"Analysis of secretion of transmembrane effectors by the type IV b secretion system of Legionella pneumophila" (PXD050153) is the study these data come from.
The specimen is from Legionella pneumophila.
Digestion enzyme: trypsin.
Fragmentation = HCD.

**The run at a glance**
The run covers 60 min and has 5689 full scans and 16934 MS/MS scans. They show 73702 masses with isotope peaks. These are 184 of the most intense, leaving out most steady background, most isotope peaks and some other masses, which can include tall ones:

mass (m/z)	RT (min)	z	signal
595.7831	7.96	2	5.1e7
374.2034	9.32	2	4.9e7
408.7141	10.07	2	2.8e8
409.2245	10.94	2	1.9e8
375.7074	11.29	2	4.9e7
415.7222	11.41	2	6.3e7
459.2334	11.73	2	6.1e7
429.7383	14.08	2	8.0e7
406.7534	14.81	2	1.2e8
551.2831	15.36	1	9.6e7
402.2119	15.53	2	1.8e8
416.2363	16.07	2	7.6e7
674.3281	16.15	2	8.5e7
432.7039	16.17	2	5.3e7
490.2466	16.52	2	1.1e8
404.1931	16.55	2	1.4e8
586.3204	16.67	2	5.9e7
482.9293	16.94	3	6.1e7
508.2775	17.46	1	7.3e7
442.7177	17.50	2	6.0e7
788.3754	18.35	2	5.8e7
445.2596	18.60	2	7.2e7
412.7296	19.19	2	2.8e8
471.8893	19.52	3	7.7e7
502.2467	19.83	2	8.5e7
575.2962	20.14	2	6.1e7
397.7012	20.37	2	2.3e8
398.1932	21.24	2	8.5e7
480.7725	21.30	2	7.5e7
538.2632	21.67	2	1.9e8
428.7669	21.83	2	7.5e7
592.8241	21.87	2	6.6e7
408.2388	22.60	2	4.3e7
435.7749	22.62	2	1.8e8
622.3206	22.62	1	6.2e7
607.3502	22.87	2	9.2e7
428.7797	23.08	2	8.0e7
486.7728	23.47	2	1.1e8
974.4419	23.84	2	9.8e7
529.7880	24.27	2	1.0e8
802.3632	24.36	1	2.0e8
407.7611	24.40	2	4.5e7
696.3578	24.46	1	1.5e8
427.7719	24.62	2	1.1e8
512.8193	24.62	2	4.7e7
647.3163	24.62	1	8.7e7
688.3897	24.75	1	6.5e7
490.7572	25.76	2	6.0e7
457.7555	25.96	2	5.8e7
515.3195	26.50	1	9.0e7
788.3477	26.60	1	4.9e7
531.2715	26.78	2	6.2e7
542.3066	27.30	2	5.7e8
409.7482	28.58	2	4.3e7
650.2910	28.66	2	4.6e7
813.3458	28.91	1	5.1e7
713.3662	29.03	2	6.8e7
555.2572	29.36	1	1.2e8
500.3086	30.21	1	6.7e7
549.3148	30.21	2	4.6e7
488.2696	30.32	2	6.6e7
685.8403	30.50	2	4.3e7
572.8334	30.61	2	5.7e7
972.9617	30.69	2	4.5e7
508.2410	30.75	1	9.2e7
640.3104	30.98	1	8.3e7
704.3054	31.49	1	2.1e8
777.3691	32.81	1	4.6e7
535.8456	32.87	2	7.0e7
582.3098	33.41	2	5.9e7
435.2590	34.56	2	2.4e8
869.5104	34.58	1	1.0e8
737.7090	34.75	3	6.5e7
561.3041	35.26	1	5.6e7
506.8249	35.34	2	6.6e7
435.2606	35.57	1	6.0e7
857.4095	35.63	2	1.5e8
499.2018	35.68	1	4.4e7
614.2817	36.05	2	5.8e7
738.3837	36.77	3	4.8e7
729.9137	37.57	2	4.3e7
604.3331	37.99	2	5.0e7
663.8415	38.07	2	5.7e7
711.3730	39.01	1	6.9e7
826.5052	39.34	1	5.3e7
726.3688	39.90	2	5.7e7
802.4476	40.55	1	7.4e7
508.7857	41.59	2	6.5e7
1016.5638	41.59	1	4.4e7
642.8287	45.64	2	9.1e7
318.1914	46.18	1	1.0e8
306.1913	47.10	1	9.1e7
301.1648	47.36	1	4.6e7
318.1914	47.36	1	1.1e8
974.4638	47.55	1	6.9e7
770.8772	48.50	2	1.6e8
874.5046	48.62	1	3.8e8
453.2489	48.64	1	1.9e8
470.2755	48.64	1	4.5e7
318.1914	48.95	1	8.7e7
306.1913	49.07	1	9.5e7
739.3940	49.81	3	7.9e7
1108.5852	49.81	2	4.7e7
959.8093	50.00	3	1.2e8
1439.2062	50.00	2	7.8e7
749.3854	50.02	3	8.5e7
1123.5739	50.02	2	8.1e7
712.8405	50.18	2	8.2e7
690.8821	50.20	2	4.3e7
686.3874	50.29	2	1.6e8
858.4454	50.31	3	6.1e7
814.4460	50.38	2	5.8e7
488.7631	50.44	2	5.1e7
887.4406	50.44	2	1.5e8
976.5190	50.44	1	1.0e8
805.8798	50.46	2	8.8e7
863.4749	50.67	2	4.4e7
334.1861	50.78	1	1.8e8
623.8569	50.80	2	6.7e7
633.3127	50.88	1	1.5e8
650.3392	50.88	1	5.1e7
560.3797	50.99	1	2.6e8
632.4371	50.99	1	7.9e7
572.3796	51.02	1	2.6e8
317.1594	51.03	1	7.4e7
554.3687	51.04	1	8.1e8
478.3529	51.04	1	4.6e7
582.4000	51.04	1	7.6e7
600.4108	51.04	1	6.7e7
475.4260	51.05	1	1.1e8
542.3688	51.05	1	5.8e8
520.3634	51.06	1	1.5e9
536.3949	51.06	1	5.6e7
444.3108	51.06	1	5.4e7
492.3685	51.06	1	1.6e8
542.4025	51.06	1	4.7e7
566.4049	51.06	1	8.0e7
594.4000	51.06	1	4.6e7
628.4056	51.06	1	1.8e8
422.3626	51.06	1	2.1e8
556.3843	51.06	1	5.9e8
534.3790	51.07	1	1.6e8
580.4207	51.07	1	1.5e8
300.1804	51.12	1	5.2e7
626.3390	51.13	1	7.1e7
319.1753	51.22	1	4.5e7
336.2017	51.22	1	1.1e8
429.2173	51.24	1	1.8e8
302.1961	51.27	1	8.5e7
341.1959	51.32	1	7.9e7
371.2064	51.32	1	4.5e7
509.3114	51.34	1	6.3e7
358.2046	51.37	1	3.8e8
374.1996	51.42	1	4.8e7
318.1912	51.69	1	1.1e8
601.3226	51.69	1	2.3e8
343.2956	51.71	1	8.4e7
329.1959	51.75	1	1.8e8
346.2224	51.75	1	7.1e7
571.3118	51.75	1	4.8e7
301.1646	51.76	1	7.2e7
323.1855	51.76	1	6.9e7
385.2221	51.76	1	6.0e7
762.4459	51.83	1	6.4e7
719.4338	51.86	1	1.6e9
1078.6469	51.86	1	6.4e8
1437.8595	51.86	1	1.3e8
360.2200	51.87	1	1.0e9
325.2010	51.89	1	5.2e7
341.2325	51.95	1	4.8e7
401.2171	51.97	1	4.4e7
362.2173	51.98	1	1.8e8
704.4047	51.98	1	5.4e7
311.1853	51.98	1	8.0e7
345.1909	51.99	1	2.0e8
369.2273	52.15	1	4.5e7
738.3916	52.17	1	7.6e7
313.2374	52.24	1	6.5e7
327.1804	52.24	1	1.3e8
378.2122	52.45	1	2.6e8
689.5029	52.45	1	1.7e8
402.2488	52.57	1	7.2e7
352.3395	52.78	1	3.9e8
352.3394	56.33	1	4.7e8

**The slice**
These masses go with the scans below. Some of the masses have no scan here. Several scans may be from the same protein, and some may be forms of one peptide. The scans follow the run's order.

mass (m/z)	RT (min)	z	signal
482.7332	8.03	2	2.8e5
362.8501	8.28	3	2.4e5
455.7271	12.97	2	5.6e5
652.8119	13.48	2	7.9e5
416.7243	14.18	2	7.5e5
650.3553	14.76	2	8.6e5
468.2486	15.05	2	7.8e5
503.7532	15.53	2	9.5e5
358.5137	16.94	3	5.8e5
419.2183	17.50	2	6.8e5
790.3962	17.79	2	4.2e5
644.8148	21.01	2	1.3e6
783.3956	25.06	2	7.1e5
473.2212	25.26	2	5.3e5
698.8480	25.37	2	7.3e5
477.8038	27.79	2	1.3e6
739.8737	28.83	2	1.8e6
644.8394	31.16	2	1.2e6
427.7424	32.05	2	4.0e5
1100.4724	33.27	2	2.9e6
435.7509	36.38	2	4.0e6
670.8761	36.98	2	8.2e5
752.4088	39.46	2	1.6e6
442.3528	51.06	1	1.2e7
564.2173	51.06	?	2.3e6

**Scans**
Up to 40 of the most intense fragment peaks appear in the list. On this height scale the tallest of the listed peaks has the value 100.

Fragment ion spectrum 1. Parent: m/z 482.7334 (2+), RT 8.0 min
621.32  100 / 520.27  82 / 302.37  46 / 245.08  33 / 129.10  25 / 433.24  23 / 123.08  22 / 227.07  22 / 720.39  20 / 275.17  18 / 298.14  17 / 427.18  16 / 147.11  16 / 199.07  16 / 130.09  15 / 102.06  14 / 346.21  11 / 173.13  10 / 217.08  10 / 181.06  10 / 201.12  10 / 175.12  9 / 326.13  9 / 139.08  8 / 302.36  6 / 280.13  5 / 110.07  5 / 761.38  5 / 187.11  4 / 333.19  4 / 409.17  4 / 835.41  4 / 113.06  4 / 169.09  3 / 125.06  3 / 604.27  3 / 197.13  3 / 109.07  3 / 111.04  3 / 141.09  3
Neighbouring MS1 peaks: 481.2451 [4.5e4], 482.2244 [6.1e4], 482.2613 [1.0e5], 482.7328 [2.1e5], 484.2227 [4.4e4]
Sequence: EDVTSSAGAK
Reliability: near certain
Matched peaks:
147.11  y1+
275.17  y3+
346.21  y4+
433.24  y5+
520.27  y6+
621.32  y7+
720.39  y8+
835.41  y9+
245.08  b2+
129.10  y1-H2O+
130.09  y1-NH3+
201.12  y2-NH3+
227.07  b2-H2O+
326.13  b3-H2O+
427.18  b4-H2O+
102.06  a1+
217.08  a2+

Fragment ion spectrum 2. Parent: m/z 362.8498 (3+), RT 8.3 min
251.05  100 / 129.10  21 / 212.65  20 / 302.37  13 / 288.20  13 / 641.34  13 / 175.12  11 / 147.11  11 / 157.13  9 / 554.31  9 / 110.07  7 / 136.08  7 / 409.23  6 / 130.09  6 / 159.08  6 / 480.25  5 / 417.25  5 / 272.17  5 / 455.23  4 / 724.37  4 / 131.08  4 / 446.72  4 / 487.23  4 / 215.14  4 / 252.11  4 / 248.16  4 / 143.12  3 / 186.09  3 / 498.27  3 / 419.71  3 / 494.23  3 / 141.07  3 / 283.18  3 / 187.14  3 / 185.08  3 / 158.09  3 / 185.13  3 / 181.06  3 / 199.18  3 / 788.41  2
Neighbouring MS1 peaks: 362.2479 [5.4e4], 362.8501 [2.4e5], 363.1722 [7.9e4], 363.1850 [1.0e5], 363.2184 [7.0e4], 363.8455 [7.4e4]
Sequence: unassigned

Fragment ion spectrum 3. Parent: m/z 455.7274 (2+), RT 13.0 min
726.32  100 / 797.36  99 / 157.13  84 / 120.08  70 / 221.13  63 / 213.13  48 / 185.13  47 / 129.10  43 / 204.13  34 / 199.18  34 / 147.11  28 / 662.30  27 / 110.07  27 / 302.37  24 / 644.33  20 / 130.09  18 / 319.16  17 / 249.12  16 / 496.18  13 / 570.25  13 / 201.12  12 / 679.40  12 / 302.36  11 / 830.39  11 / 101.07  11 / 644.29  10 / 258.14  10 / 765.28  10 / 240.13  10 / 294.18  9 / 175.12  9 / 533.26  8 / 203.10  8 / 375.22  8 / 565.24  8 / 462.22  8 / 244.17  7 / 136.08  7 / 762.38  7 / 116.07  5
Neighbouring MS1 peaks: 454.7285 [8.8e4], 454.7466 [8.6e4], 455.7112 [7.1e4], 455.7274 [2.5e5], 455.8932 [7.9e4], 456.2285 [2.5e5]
Sequence: IAGSQC(+57.02)FK
Reliability: very likely
Matched peaks:
147.11  y1+
294.18  y2+
726.32  y6+
797.36  y7+
185.13  b2+
129.10  y1-H2O+
130.09  y1-NH3+
565.24  y4-NH3+
157.13  a2+
101.07  imm(Q)
120.08  imm(F)

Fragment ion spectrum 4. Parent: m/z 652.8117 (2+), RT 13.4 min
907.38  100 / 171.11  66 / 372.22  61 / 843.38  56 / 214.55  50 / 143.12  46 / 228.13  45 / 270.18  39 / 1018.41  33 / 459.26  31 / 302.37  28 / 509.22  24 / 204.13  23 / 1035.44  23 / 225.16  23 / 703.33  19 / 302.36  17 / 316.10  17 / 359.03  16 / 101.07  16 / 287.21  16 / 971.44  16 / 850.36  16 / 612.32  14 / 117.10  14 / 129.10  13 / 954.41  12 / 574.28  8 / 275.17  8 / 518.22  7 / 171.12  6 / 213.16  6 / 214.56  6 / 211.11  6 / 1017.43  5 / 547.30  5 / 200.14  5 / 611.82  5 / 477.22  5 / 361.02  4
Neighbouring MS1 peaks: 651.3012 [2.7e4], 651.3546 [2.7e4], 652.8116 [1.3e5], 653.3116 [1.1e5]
Sequence: GLVQGM(+15.99)EDSPAGK
Reliability: near certain
Matched peaks:
204.13  y2+
275.17  y3+
372.22  y4+
459.26  y5+
574.28  y6+
703.33  y7+
850.36  y8+
907.38  y9+
1035.44  y10+
518.22  y10++
171.11  b2+
270.18  b3+
129.10  y1-H2O+
843.38  y9-CH4SO+
971.44  y10-CH4SO+
1017.43  y10-H2O+
1018.41  y10-NH3+
509.22  y10-H2O++
143.12  a2+
200.14  int VQ-CO
213.16  int LV
228.13  int VQ
101.07  imm(Q)

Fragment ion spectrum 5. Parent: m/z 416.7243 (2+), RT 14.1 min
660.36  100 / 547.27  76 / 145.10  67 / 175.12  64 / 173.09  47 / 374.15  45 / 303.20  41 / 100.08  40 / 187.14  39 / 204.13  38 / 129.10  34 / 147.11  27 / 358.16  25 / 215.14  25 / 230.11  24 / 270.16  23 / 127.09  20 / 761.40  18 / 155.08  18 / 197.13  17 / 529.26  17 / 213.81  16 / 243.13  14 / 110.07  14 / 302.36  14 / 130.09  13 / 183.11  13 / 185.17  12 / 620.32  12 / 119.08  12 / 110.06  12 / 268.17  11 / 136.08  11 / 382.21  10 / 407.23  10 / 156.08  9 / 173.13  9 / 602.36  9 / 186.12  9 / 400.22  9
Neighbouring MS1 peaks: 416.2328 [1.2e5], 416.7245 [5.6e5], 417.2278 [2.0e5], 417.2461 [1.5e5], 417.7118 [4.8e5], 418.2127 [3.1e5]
Sequence: ATLEDVGK
Reliability: very likely
Matched peaks:
147.11  y1+
204.13  y2+
303.20  y3+
547.27  y5+
660.36  y6+
761.40  y7+
173.09  b2+
129.10  y1-H2O+
130.09  y1-NH3+
186.12  y2-H2O+
400.22  y4-H2O+
529.26  y5-H2O+
155.08  b2-H2O+
268.17  b3-H2O+
145.10  a2+
187.14  int TL-CO
197.13  int TL-H2O
215.14  int TL
243.13  int LE
358.16  int LED

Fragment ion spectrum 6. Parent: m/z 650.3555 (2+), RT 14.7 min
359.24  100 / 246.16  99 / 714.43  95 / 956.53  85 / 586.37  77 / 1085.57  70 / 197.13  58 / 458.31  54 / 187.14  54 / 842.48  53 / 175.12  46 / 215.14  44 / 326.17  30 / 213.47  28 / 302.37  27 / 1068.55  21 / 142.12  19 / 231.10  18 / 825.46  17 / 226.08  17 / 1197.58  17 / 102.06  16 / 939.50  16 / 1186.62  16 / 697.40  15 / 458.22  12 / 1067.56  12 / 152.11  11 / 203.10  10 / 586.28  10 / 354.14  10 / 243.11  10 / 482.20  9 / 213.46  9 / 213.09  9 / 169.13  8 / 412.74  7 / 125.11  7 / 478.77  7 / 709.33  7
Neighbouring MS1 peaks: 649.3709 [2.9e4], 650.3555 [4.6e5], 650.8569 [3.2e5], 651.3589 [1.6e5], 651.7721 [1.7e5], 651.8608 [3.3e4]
Sequence: LTENQQQVIAR
Reliability: near certain
Matched peaks:
175.12  y1+
246.16  y2+
359.24  y3+
458.31  y4+
586.37  y5+
714.43  y6+
842.48  y7+
956.53  y8+
478.77  y8++
1085.57  y9+
1186.62  y10+
215.14  b2+
458.22  b4+
586.28  b5+
697.40  y6-NH3+
825.46  y7-NH3+
939.50  y8-NH3+
1067.56  y9-H2O+
1068.55  y9-NH3+
197.13  b2-H2O+
326.17  b3-H2O+
187.14  a2+
203.10  int TE-CO
213.09  int TE-H2O
231.10  int TE
243.11  int NQ
102.06  imm(E)

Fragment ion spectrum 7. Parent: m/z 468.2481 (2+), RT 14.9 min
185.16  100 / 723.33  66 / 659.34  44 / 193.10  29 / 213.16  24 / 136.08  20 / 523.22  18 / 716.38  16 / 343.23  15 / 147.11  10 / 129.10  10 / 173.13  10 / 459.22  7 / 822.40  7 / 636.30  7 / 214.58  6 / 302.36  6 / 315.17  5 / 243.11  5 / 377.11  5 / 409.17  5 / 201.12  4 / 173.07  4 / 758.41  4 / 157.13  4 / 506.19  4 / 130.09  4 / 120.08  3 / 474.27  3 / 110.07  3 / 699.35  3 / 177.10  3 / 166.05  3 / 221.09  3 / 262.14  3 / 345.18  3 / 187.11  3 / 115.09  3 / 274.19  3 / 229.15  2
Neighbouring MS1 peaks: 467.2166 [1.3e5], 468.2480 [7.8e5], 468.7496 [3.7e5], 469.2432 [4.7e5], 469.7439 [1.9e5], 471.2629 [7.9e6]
Sequence: LVSINM(+15.99)DK
Reliability: near certain
Matched peaks:
147.11  y1+
262.14  y2+
409.17  y3+
523.22  y4+
636.30  y5+
723.33  y6+
822.40  y7+
213.16  b2+
129.10  y1-H2O+
130.09  y1-NH3+
345.18  y3-CH4SO+
459.22  y4-CH4SO+
506.19  y4-NH3+
659.34  y6-CH4SO+
758.41  y7-CH4SO+
185.16  a2+
173.13  int SI-CO
187.11  int VS
201.12  int SI
315.17  int SIN
377.11  int NM(+15.99)D

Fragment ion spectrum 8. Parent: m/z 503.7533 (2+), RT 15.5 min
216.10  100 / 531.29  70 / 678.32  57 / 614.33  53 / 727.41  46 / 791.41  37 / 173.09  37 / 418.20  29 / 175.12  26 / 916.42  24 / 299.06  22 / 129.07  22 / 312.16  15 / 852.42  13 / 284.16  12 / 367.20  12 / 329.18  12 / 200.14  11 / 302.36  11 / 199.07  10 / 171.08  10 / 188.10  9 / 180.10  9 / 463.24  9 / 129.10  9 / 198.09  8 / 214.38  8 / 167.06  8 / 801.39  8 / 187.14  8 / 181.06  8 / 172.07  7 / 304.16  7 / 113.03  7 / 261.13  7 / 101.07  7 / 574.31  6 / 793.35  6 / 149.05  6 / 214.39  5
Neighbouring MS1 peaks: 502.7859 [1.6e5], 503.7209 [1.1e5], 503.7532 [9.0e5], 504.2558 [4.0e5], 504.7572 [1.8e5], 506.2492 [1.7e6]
Sequence: TNIM(+15.99)LNER
Reliability: near certain
Matched peaks:
175.12  y1+
304.16  y2+
418.20  y3+
531.29  y4+
678.32  y5+
791.41  y6+
216.10  b2+
329.18  b3+
614.33  y5-CH4SO+
727.41  y6-CH4SO+
198.09  b2-H2O+
199.07  b2-NH3+
312.16  b3-NH3+
188.10  a2+
261.13  int IM(+15.99)

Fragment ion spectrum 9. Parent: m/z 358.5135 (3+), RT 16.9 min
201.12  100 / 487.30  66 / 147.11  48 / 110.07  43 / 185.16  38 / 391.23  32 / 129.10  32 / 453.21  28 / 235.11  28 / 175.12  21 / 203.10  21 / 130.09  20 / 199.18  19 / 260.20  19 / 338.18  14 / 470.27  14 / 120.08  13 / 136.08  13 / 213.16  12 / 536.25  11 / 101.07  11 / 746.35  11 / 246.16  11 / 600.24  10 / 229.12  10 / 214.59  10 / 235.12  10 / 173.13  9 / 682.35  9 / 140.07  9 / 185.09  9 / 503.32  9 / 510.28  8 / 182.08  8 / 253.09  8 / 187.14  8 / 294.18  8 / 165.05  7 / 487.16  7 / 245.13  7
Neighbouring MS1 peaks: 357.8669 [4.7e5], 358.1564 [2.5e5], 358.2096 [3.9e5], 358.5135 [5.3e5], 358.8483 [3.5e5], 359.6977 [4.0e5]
Sequence: TEDSLHPFK
Reliability: very likely
Matched peaks:
147.11  y1+
294.18  y2+
391.23  y3+
129.10  y1-H2O+
130.09  y1-NH3+
510.28  y4-H2O+
203.10  a2+
338.18  int SLH
453.21  int DSLH
110.07  imm(H)
120.08  imm(F)

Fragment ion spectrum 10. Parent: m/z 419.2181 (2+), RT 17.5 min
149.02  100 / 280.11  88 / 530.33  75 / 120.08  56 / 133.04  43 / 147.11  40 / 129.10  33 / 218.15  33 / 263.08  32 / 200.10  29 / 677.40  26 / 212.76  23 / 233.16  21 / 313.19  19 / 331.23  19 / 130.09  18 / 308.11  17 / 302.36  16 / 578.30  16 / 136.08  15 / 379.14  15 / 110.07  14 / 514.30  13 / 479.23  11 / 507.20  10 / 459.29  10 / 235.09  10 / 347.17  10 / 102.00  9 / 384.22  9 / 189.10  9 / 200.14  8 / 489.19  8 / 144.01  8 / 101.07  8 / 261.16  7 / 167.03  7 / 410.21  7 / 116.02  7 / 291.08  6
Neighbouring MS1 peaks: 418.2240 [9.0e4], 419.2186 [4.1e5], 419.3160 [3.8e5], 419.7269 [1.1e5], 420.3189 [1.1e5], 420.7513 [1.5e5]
Sequence: C(+57.02)FAQIAK
Reliability: near certain
Matched peaks:
147.11  y1+
218.15  y2+
331.23  y3+
459.29  y4+
530.33  y5+
677.40  y6+
308.11  b2+
379.14  b3+
507.20  b4+
129.10  y1-H2O+
130.09  y1-NH3+
200.14  y2-H2O+
489.19  b4-H2O+
133.04  a1+
280.11  a2+
410.21  p-H2O++
200.10  int AQ
313.19  int AQI
347.17  int FAQ
384.22  int AQIA
101.07  imm(Q)
120.08  imm(F)

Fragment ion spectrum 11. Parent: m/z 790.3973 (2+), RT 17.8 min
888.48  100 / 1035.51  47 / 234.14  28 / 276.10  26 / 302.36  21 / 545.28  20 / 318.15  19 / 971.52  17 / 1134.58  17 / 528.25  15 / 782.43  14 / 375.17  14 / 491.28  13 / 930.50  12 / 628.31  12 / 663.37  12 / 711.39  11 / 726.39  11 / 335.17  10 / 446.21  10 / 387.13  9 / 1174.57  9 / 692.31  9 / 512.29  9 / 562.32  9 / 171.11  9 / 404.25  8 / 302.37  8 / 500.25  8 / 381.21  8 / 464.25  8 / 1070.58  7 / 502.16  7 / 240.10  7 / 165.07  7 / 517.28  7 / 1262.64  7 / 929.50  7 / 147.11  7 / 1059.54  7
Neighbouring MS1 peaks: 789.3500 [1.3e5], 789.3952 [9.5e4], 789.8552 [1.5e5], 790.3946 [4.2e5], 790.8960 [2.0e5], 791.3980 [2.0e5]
Sequence: GLM(+15.99)QVM(+15.99)PQTASAVSK
Reliability: near certain
Matched peaks:
147.11  y1+
234.14  y2+
404.25  y4+
491.28  y5+
562.32  y6+
663.37  y7+
888.48  y9+
1035.51  y10+
1134.58  y11+
1262.64  y12+
171.11  b2+
318.15  b3+
446.21  b4+
545.28  b5+
692.31  b6+
971.52  y10-CH4SO+
1070.58  y11-CH4SO+
528.25  b5-NH3+
628.31  b6-CH4SO+
517.28  a5+
276.10  int M(+15.99)Q
375.17  int M(+15.99)QV

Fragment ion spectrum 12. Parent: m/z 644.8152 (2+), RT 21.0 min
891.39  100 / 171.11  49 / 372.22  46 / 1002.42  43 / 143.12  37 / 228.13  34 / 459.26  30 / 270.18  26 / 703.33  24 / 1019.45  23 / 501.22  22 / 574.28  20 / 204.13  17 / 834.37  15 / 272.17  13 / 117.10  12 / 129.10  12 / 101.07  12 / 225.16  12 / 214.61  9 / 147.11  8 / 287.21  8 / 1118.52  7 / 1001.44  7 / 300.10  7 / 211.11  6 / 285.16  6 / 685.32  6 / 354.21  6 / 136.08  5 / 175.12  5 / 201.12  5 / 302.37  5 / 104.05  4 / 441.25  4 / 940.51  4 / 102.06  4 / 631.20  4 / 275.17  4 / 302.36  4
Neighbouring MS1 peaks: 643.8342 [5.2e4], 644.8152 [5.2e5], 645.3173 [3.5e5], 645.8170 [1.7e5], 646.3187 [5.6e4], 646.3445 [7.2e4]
Relative to scan 4, the neutral mass is about 15.99 Da lighter. The peaks in common include that scan's b2+, b3+, y2+, y3+, y4+, y5+, y6+ and y7+. Moved by the same mass: scan 4's y8+ to 834.37, y9+ to 891.39, y10+ to 1019.45.
Sequence: GLVQGMEDSPAGK
Reliability: near certain
Matched peaks:
147.11  y1+
204.13  y2+
275.17  y3+
372.22  y4+
459.26  y5+
574.28  y6+
703.33  y7+
834.37  y8+
891.39  y9+
1019.45  y10+
1118.52  y11+
171.11  b2+
270.18  b3+
129.10  y1-H2O+
354.21  y4-H2O+
441.25  y5-H2O+
685.32  y7-H2O+
1001.44  y10-H2O+
1002.42  y10-NH3+
501.22  y10-H2O++
143.12  a2+
228.13  int VQ
285.16  int VQG
101.07  imm(Q)
102.06  imm(E)
104.05  imm(M)

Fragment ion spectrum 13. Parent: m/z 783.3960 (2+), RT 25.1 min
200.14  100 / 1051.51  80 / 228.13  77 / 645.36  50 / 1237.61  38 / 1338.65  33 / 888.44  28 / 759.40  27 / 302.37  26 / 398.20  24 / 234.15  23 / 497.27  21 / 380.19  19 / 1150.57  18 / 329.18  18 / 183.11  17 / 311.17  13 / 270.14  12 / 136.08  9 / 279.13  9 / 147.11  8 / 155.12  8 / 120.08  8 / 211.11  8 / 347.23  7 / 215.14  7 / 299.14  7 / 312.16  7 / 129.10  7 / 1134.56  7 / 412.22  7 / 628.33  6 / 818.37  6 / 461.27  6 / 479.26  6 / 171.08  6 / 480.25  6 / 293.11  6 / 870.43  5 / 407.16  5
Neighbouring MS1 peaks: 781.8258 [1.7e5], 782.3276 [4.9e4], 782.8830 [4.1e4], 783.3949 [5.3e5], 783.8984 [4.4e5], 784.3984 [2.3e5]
Sequence: NLTSVYENPSNISK
Reliability: near certain
Matched peaks:
147.11  y1+
234.15  y2+
347.23  y3+
461.27  y4+
645.36  y6+
759.40  y7+
888.44  y8+
1051.51  y9+
1150.57  y10+
1237.61  y11+
1338.65  y12+
228.13  b2+
329.18  b3+
129.10  y1-H2O+
628.33  y6-NH3+
870.43  y8-H2O+
211.11  b2-NH3+
311.17  b3-H2O+
312.16  b3-NH3+
398.20  b4-H2O+
497.27  b5-H2O+
200.14  a2+
215.14  int LT
293.11  int YE
299.14  int NPS
407.16  int YEN
412.22  int PSNI
136.08  imm(Y)

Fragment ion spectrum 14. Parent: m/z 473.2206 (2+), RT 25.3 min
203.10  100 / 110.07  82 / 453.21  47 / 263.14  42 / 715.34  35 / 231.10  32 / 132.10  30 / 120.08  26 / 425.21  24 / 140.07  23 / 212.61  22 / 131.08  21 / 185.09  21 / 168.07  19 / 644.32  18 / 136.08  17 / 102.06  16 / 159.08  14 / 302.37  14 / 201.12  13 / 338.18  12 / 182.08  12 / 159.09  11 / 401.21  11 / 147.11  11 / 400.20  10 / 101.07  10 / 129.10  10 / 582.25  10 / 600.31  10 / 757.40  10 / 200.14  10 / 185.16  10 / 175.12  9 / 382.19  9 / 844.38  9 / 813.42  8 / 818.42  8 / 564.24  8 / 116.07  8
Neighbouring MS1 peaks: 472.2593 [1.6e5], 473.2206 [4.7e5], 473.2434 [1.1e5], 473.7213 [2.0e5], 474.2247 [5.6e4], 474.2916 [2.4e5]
Sequence: TEDSLHPF
Reliability: near certain
Matched peaks:
263.14  y2+
400.20  y3+
600.31  y5+
715.34  y6+
844.38  y7+
231.10  b2+
382.19  y3-H2O+
203.10  a2+
201.12  int SL
338.18  int SLH
453.21  int DSLH
102.06  imm(E)
110.07  imm(H)
120.08  imm(F)

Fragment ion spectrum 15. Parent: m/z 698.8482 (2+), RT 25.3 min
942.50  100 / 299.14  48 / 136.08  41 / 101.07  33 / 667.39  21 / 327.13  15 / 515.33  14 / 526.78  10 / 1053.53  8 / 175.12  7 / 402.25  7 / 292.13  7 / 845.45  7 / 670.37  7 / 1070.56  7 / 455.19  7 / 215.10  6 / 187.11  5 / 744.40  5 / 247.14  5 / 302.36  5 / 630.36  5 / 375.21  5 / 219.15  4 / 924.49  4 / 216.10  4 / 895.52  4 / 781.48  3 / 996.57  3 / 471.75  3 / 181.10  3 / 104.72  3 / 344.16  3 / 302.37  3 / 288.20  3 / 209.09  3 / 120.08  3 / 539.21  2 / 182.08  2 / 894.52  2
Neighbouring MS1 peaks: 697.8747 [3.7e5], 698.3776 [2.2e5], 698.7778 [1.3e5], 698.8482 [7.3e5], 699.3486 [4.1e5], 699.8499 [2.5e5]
Sequence: YYQPTNDINLR
Reliability: near certain
Matched peaks:
175.12  y1+
288.20  y2+
402.25  y3+
515.33  y4+
630.36  y5+
744.40  y6+
845.45  y7+
942.50  y8+
471.75  y8++
1070.56  y9+
327.13  b2+
455.19  b3+
924.49  y8-H2O+
1053.53  y9-NH3+
526.78  y9-H2O++
299.14  a2+
216.10  int TN
292.13  int YQ
101.07  imm(Q)
136.08  imm(Y)

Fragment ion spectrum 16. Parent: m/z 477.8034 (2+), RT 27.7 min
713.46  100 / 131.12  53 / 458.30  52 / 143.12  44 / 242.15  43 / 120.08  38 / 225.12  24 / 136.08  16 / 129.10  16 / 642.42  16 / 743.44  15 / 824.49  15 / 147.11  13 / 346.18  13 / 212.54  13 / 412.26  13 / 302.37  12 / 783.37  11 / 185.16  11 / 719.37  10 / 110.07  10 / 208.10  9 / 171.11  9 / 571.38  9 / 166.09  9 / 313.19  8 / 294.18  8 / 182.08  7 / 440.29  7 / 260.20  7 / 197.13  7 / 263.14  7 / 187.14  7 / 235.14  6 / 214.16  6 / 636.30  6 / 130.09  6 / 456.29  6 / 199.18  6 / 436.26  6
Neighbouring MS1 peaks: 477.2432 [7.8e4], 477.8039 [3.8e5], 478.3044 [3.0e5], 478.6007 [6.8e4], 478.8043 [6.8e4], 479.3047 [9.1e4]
Sequence: LQAALPTIK
Reliability: near certain
Matched peaks:
147.11  y1+
260.20  y2+
458.30  y4+
571.38  y5+
642.42  y6+
713.46  y7+
242.15  b2+
313.19  b3+
129.10  y1-H2O+
130.09  y1-NH3+
440.29  y4-H2O+
824.49  y8-NH3+
412.26  y8-H2O++
225.12  b2-NH3+
214.16  a2+

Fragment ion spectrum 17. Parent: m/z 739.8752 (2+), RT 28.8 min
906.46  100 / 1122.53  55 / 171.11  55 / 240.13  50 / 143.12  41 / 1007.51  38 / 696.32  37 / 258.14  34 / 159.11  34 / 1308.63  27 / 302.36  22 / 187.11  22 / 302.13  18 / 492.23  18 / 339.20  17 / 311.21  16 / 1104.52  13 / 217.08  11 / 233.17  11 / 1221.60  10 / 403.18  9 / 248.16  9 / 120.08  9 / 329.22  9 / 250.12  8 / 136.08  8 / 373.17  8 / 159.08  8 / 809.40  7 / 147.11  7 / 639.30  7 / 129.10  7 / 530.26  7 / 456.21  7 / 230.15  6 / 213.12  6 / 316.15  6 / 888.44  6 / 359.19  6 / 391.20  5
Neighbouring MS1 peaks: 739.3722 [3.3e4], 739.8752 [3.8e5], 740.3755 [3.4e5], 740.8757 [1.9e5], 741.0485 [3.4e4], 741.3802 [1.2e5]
Sequence: VASVDTPIGFDETK
Reliability: near certain
Matched peaks:
147.11  y1+
248.16  y2+
492.23  y4+
639.30  y5+
696.32  y6+
809.40  y7+
906.46  y8+
1007.51  y9+
1122.53  y10+
1221.60  y11+
1308.63  y12+
171.11  b2+
258.14  b3+
129.10  y1-H2O+
359.19  y3-H2O+
888.44  y8-H2O+
1104.52  y10-H2O+
240.13  b3-H2O+
339.20  b4-H2O+
143.12  a2+
230.15  a3+
159.08  int AS
159.11  int SV-CO
187.11  int SV
217.08  int DT
302.13  int SVD
316.15  int VDT
373.17  int ASVD
403.18  int SVDT
530.26  int PIGFD
120.08  imm(F)

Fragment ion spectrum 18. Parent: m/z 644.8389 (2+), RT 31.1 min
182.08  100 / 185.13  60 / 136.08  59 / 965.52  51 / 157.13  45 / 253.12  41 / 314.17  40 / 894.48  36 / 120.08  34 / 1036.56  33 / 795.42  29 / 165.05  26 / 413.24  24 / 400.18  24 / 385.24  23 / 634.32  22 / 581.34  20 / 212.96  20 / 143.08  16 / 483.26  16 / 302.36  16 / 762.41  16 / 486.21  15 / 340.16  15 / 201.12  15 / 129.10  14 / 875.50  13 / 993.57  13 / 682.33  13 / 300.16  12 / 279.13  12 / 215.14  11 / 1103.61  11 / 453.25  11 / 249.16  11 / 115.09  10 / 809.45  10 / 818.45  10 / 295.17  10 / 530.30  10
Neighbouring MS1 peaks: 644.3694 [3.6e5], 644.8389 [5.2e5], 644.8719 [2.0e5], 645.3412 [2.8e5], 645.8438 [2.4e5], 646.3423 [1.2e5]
Sequence: FSNHPVLVAAAY
Reliability: near certain
Matched peaks:
182.08  y1+
253.12  y2+
486.21  b4+
682.33  b6+
795.42  b7+
894.48  b8+
965.52  b9+
483.26  b9++
1036.56  b10+
115.09  int AA-CO
143.08  int AA
120.08  imm(F)
136.08  imm(Y)

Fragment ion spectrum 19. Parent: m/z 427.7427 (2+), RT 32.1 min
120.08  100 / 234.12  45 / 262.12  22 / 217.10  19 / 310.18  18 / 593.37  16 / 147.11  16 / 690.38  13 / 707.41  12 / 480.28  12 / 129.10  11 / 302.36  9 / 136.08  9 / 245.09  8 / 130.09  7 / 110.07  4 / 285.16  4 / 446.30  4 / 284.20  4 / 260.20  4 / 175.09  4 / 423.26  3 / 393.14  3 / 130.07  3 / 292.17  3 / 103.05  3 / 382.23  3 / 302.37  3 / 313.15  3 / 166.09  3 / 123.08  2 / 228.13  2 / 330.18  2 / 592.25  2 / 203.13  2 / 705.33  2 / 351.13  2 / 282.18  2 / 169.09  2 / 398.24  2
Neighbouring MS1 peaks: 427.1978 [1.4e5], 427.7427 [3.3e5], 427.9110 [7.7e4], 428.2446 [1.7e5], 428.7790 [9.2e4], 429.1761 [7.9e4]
Sequence: FNLGLYK
Reliability: near certain
Matched peaks:
147.11  y1+
310.18  y2+
423.26  y3+
480.28  y4+
593.37  y5+
707.41  y6+
262.12  b2+
129.10  y1-H2O+
130.09  y1-NH3+
292.17  y2-H2O+
690.38  y6-NH3+
245.09  b2-NH3+
234.12  a2+
228.13  int NL
284.20  int LGL
285.16  int NLG
398.24  int NLGL
120.08  imm(F)
136.08  imm(Y)

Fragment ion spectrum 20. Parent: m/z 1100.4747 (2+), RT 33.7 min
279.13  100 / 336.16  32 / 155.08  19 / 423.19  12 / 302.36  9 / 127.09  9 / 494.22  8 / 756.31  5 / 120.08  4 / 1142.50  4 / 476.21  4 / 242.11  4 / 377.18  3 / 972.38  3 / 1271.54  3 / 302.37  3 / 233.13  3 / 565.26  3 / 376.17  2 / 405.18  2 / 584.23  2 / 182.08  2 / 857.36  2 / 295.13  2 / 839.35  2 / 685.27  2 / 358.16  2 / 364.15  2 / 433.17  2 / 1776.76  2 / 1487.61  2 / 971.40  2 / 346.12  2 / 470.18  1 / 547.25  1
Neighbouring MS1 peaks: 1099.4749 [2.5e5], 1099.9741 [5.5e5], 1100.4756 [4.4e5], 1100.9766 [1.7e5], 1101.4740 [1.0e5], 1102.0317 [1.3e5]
Sequence: unidentified

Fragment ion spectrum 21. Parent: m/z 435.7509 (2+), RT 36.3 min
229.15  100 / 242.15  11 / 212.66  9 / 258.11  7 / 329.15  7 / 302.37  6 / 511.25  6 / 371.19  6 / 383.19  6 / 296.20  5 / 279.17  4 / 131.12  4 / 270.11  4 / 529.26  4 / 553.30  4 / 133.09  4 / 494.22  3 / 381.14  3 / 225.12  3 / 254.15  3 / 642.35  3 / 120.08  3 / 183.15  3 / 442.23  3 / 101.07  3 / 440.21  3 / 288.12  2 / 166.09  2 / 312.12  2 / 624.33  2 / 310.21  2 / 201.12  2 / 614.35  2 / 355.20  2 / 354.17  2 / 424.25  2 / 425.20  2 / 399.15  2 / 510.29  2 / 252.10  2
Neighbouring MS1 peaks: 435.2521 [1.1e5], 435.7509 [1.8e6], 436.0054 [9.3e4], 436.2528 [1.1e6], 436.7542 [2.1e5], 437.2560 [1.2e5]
Sequence: EAIAGSIPI
Reliability: toss-up
Matched peaks:
229.15  y2+
442.23  b5+
529.26  b6+
642.35  b7+
511.25  b6-H2O+
624.33  b7-H2O+
614.35  a7+
201.12  int SI
242.15  int IAG
355.20  int GSIP

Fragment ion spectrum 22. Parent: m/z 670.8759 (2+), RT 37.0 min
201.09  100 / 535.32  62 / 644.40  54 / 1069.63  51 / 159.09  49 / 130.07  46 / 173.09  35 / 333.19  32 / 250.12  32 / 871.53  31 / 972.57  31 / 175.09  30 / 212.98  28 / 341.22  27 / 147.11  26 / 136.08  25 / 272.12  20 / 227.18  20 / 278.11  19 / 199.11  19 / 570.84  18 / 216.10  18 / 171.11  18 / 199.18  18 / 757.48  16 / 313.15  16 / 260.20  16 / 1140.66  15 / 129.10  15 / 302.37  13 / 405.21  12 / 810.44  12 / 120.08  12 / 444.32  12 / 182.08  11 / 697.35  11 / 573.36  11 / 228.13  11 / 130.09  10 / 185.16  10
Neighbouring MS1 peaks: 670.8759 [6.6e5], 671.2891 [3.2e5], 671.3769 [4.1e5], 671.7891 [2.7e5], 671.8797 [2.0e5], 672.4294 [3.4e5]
Sequence: AEAPTNIAEAIIK
Reliability: near certain
Matched peaks:
147.11  y1+
260.20  y2+
444.32  y4+
573.36  y5+
644.40  y6+
757.48  y7+
871.53  y8+
972.57  y9+
1069.63  y10+
535.32  y10++
1140.66  y11+
570.84  y11++
201.09  b2+
272.12  b3+
697.35  b7+
129.10  y1-H2O+
130.09  y1-NH3+
173.09  a2+
171.11  int PT-CO
199.11  int PT
199.18  int II-CO
216.10  int TN
227.18  int II
228.13  int NI
313.15  int PTN

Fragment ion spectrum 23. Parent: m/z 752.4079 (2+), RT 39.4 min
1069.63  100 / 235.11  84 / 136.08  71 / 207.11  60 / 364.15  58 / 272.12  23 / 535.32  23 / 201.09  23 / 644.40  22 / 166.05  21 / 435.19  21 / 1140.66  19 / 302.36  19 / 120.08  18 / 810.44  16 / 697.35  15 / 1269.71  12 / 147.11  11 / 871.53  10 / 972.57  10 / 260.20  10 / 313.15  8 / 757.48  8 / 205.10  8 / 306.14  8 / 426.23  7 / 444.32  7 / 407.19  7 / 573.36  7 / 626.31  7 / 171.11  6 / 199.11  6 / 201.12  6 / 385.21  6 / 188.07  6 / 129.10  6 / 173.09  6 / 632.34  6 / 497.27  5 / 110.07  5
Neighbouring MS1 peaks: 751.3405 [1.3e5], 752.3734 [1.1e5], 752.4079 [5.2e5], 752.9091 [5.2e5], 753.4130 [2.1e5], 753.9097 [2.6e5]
Relative to scan 22, the neutral mass is about 163.06 Da heavier. Recurring here: scan 22's y5+, y6+, y7+, y8+, y9+, y10+, y10++ and y11+. Shifted by that mass: that scan's b2+ to 364.15 (b3+ here), b3+ to 435.19 (b4+ here).
Sequence: YAEAPTNIAEAIIK
Reliability: near certain
Matched peaks:
147.11  y1+
260.20  y2+
444.32  y4+
573.36  y5+
644.40  y6+
757.48  y7+
871.53  y8+
972.57  y9+
1069.63  y10+
535.32  y10++
1140.66  y11+
1269.71  y12+
235.11  b2+
364.15  b3+
435.19  b4+
129.10  y1-H2O+
207.11  a2+
407.19  a4+
171.11  int PT-CO
173.09  int AE-CO
199.11  int PT
201.09  int AE
272.12  int AEA
313.15  int PTN
385.21  int IAEA
426.23  int PTNI
497.27  int PTNIA
626.31  int PTNIAE
136.08  imm(Y)

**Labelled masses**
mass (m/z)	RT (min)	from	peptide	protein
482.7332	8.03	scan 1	EDVTSSAGAK	Transglycosylase SLT domain-containing protein (A0AAN5T0W6)
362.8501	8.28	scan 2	unknown	-
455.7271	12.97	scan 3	IAGSQC(+57.02)FK	fusA
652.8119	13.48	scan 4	GLVQGM(+15.99)EDSPAGK	fusA
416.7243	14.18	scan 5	ATLEDVGK	rpoS
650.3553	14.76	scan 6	LTENQQQVIAR	rpoS
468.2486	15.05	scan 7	LVSINM(+15.99)DK	Transglycosylase SLT domain-containing protein (A0AAN5T0W6)
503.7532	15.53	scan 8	TNIM(+15.99)LNER	Transglycosylase SLT domain-containing protein (A0AAN5T0W6)
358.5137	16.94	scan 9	TEDSLHPFK	Decaprenyl-phosphate phosphoribosyltransferase (A0AAN5KP20)
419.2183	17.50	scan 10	C(+57.02)FAQIAK	Transglycosylase SLT domain-containing protein (A0AAN5T0W6)
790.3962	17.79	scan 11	GLM(+15.99)QVM(+15.99)PQTASAVSK	Transglycosylase SLT domain-containing protein (A0AAN5T0W6)
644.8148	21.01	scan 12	GLVQGMEDSPAGK	fusA
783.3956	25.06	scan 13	NLTSVYENPSNISK	Transglycosylase SLT domain-containing protein (A0AAN5T0W6)
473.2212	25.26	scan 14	TEDSLHPF	Decaprenyl-phosphate phosphoribosyltransferase (A0AAN5KP20)
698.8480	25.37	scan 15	YYQPTNDINLR	Transglycosylase SLT domain-containing protein (A0AAN5T0W6)
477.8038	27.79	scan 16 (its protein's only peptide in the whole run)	LQAALPTIK	pgk (rests on one peptide)
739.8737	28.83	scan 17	VASVDTPIGFDETK	rpoS
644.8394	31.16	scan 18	FSNHPVLVAAAY	Transglycosylase SLT domain-containing protein (A0AAN5T0W6)
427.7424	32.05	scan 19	FNLGLYK	Transglycosylase SLT domain-containing protein (A0AAN5T0W6)
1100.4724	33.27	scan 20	unknown	-
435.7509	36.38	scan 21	EAIAGSIPI (only a guess)	Transglycosylase SLT domain-containing protein (A0AAN5T0W6), if the peptide is right
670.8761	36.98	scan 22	AEAPTNIAEAIIK	fusA
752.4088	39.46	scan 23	YAEAPTNIAEAIIK	fusA
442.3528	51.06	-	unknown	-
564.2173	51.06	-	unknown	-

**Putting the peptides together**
- Scans 1, 7, 8, 10, 11, 13, 15, 18 and 19: 9 peptides of Transglycosylase SLT domain-containing protein (JBJ86_09060, A0AAN5T0W6). These scans cover residues 94-118, 189-202, 220-227, 237-244, 476-500 and 533-544 of its 606 residues. Scan 21 may belong here too.
- Scans 3, 4, 12, 22 and 23: 4 peptides of Elongation factor G (fusA, Q5ZYP6). These scans cover residues 587-594, 632-644 and 679-692 of its 694 residues.
- Scans 5, 6 and 17: 3 peptides of RNA polymerase sigma factor RpoS (rpoS, A0A2S6EYZ0). These scans cover residues 250-263, 297-307 and 317-324 of its 359 residues.
- Scans 9 and 14: 2 peptides of Decaprenyl-phosphate phosphoribosyltransferase (I8Y58_000428, A0AAN5KP20). These scans cover residues 75-83 of its 294 residues.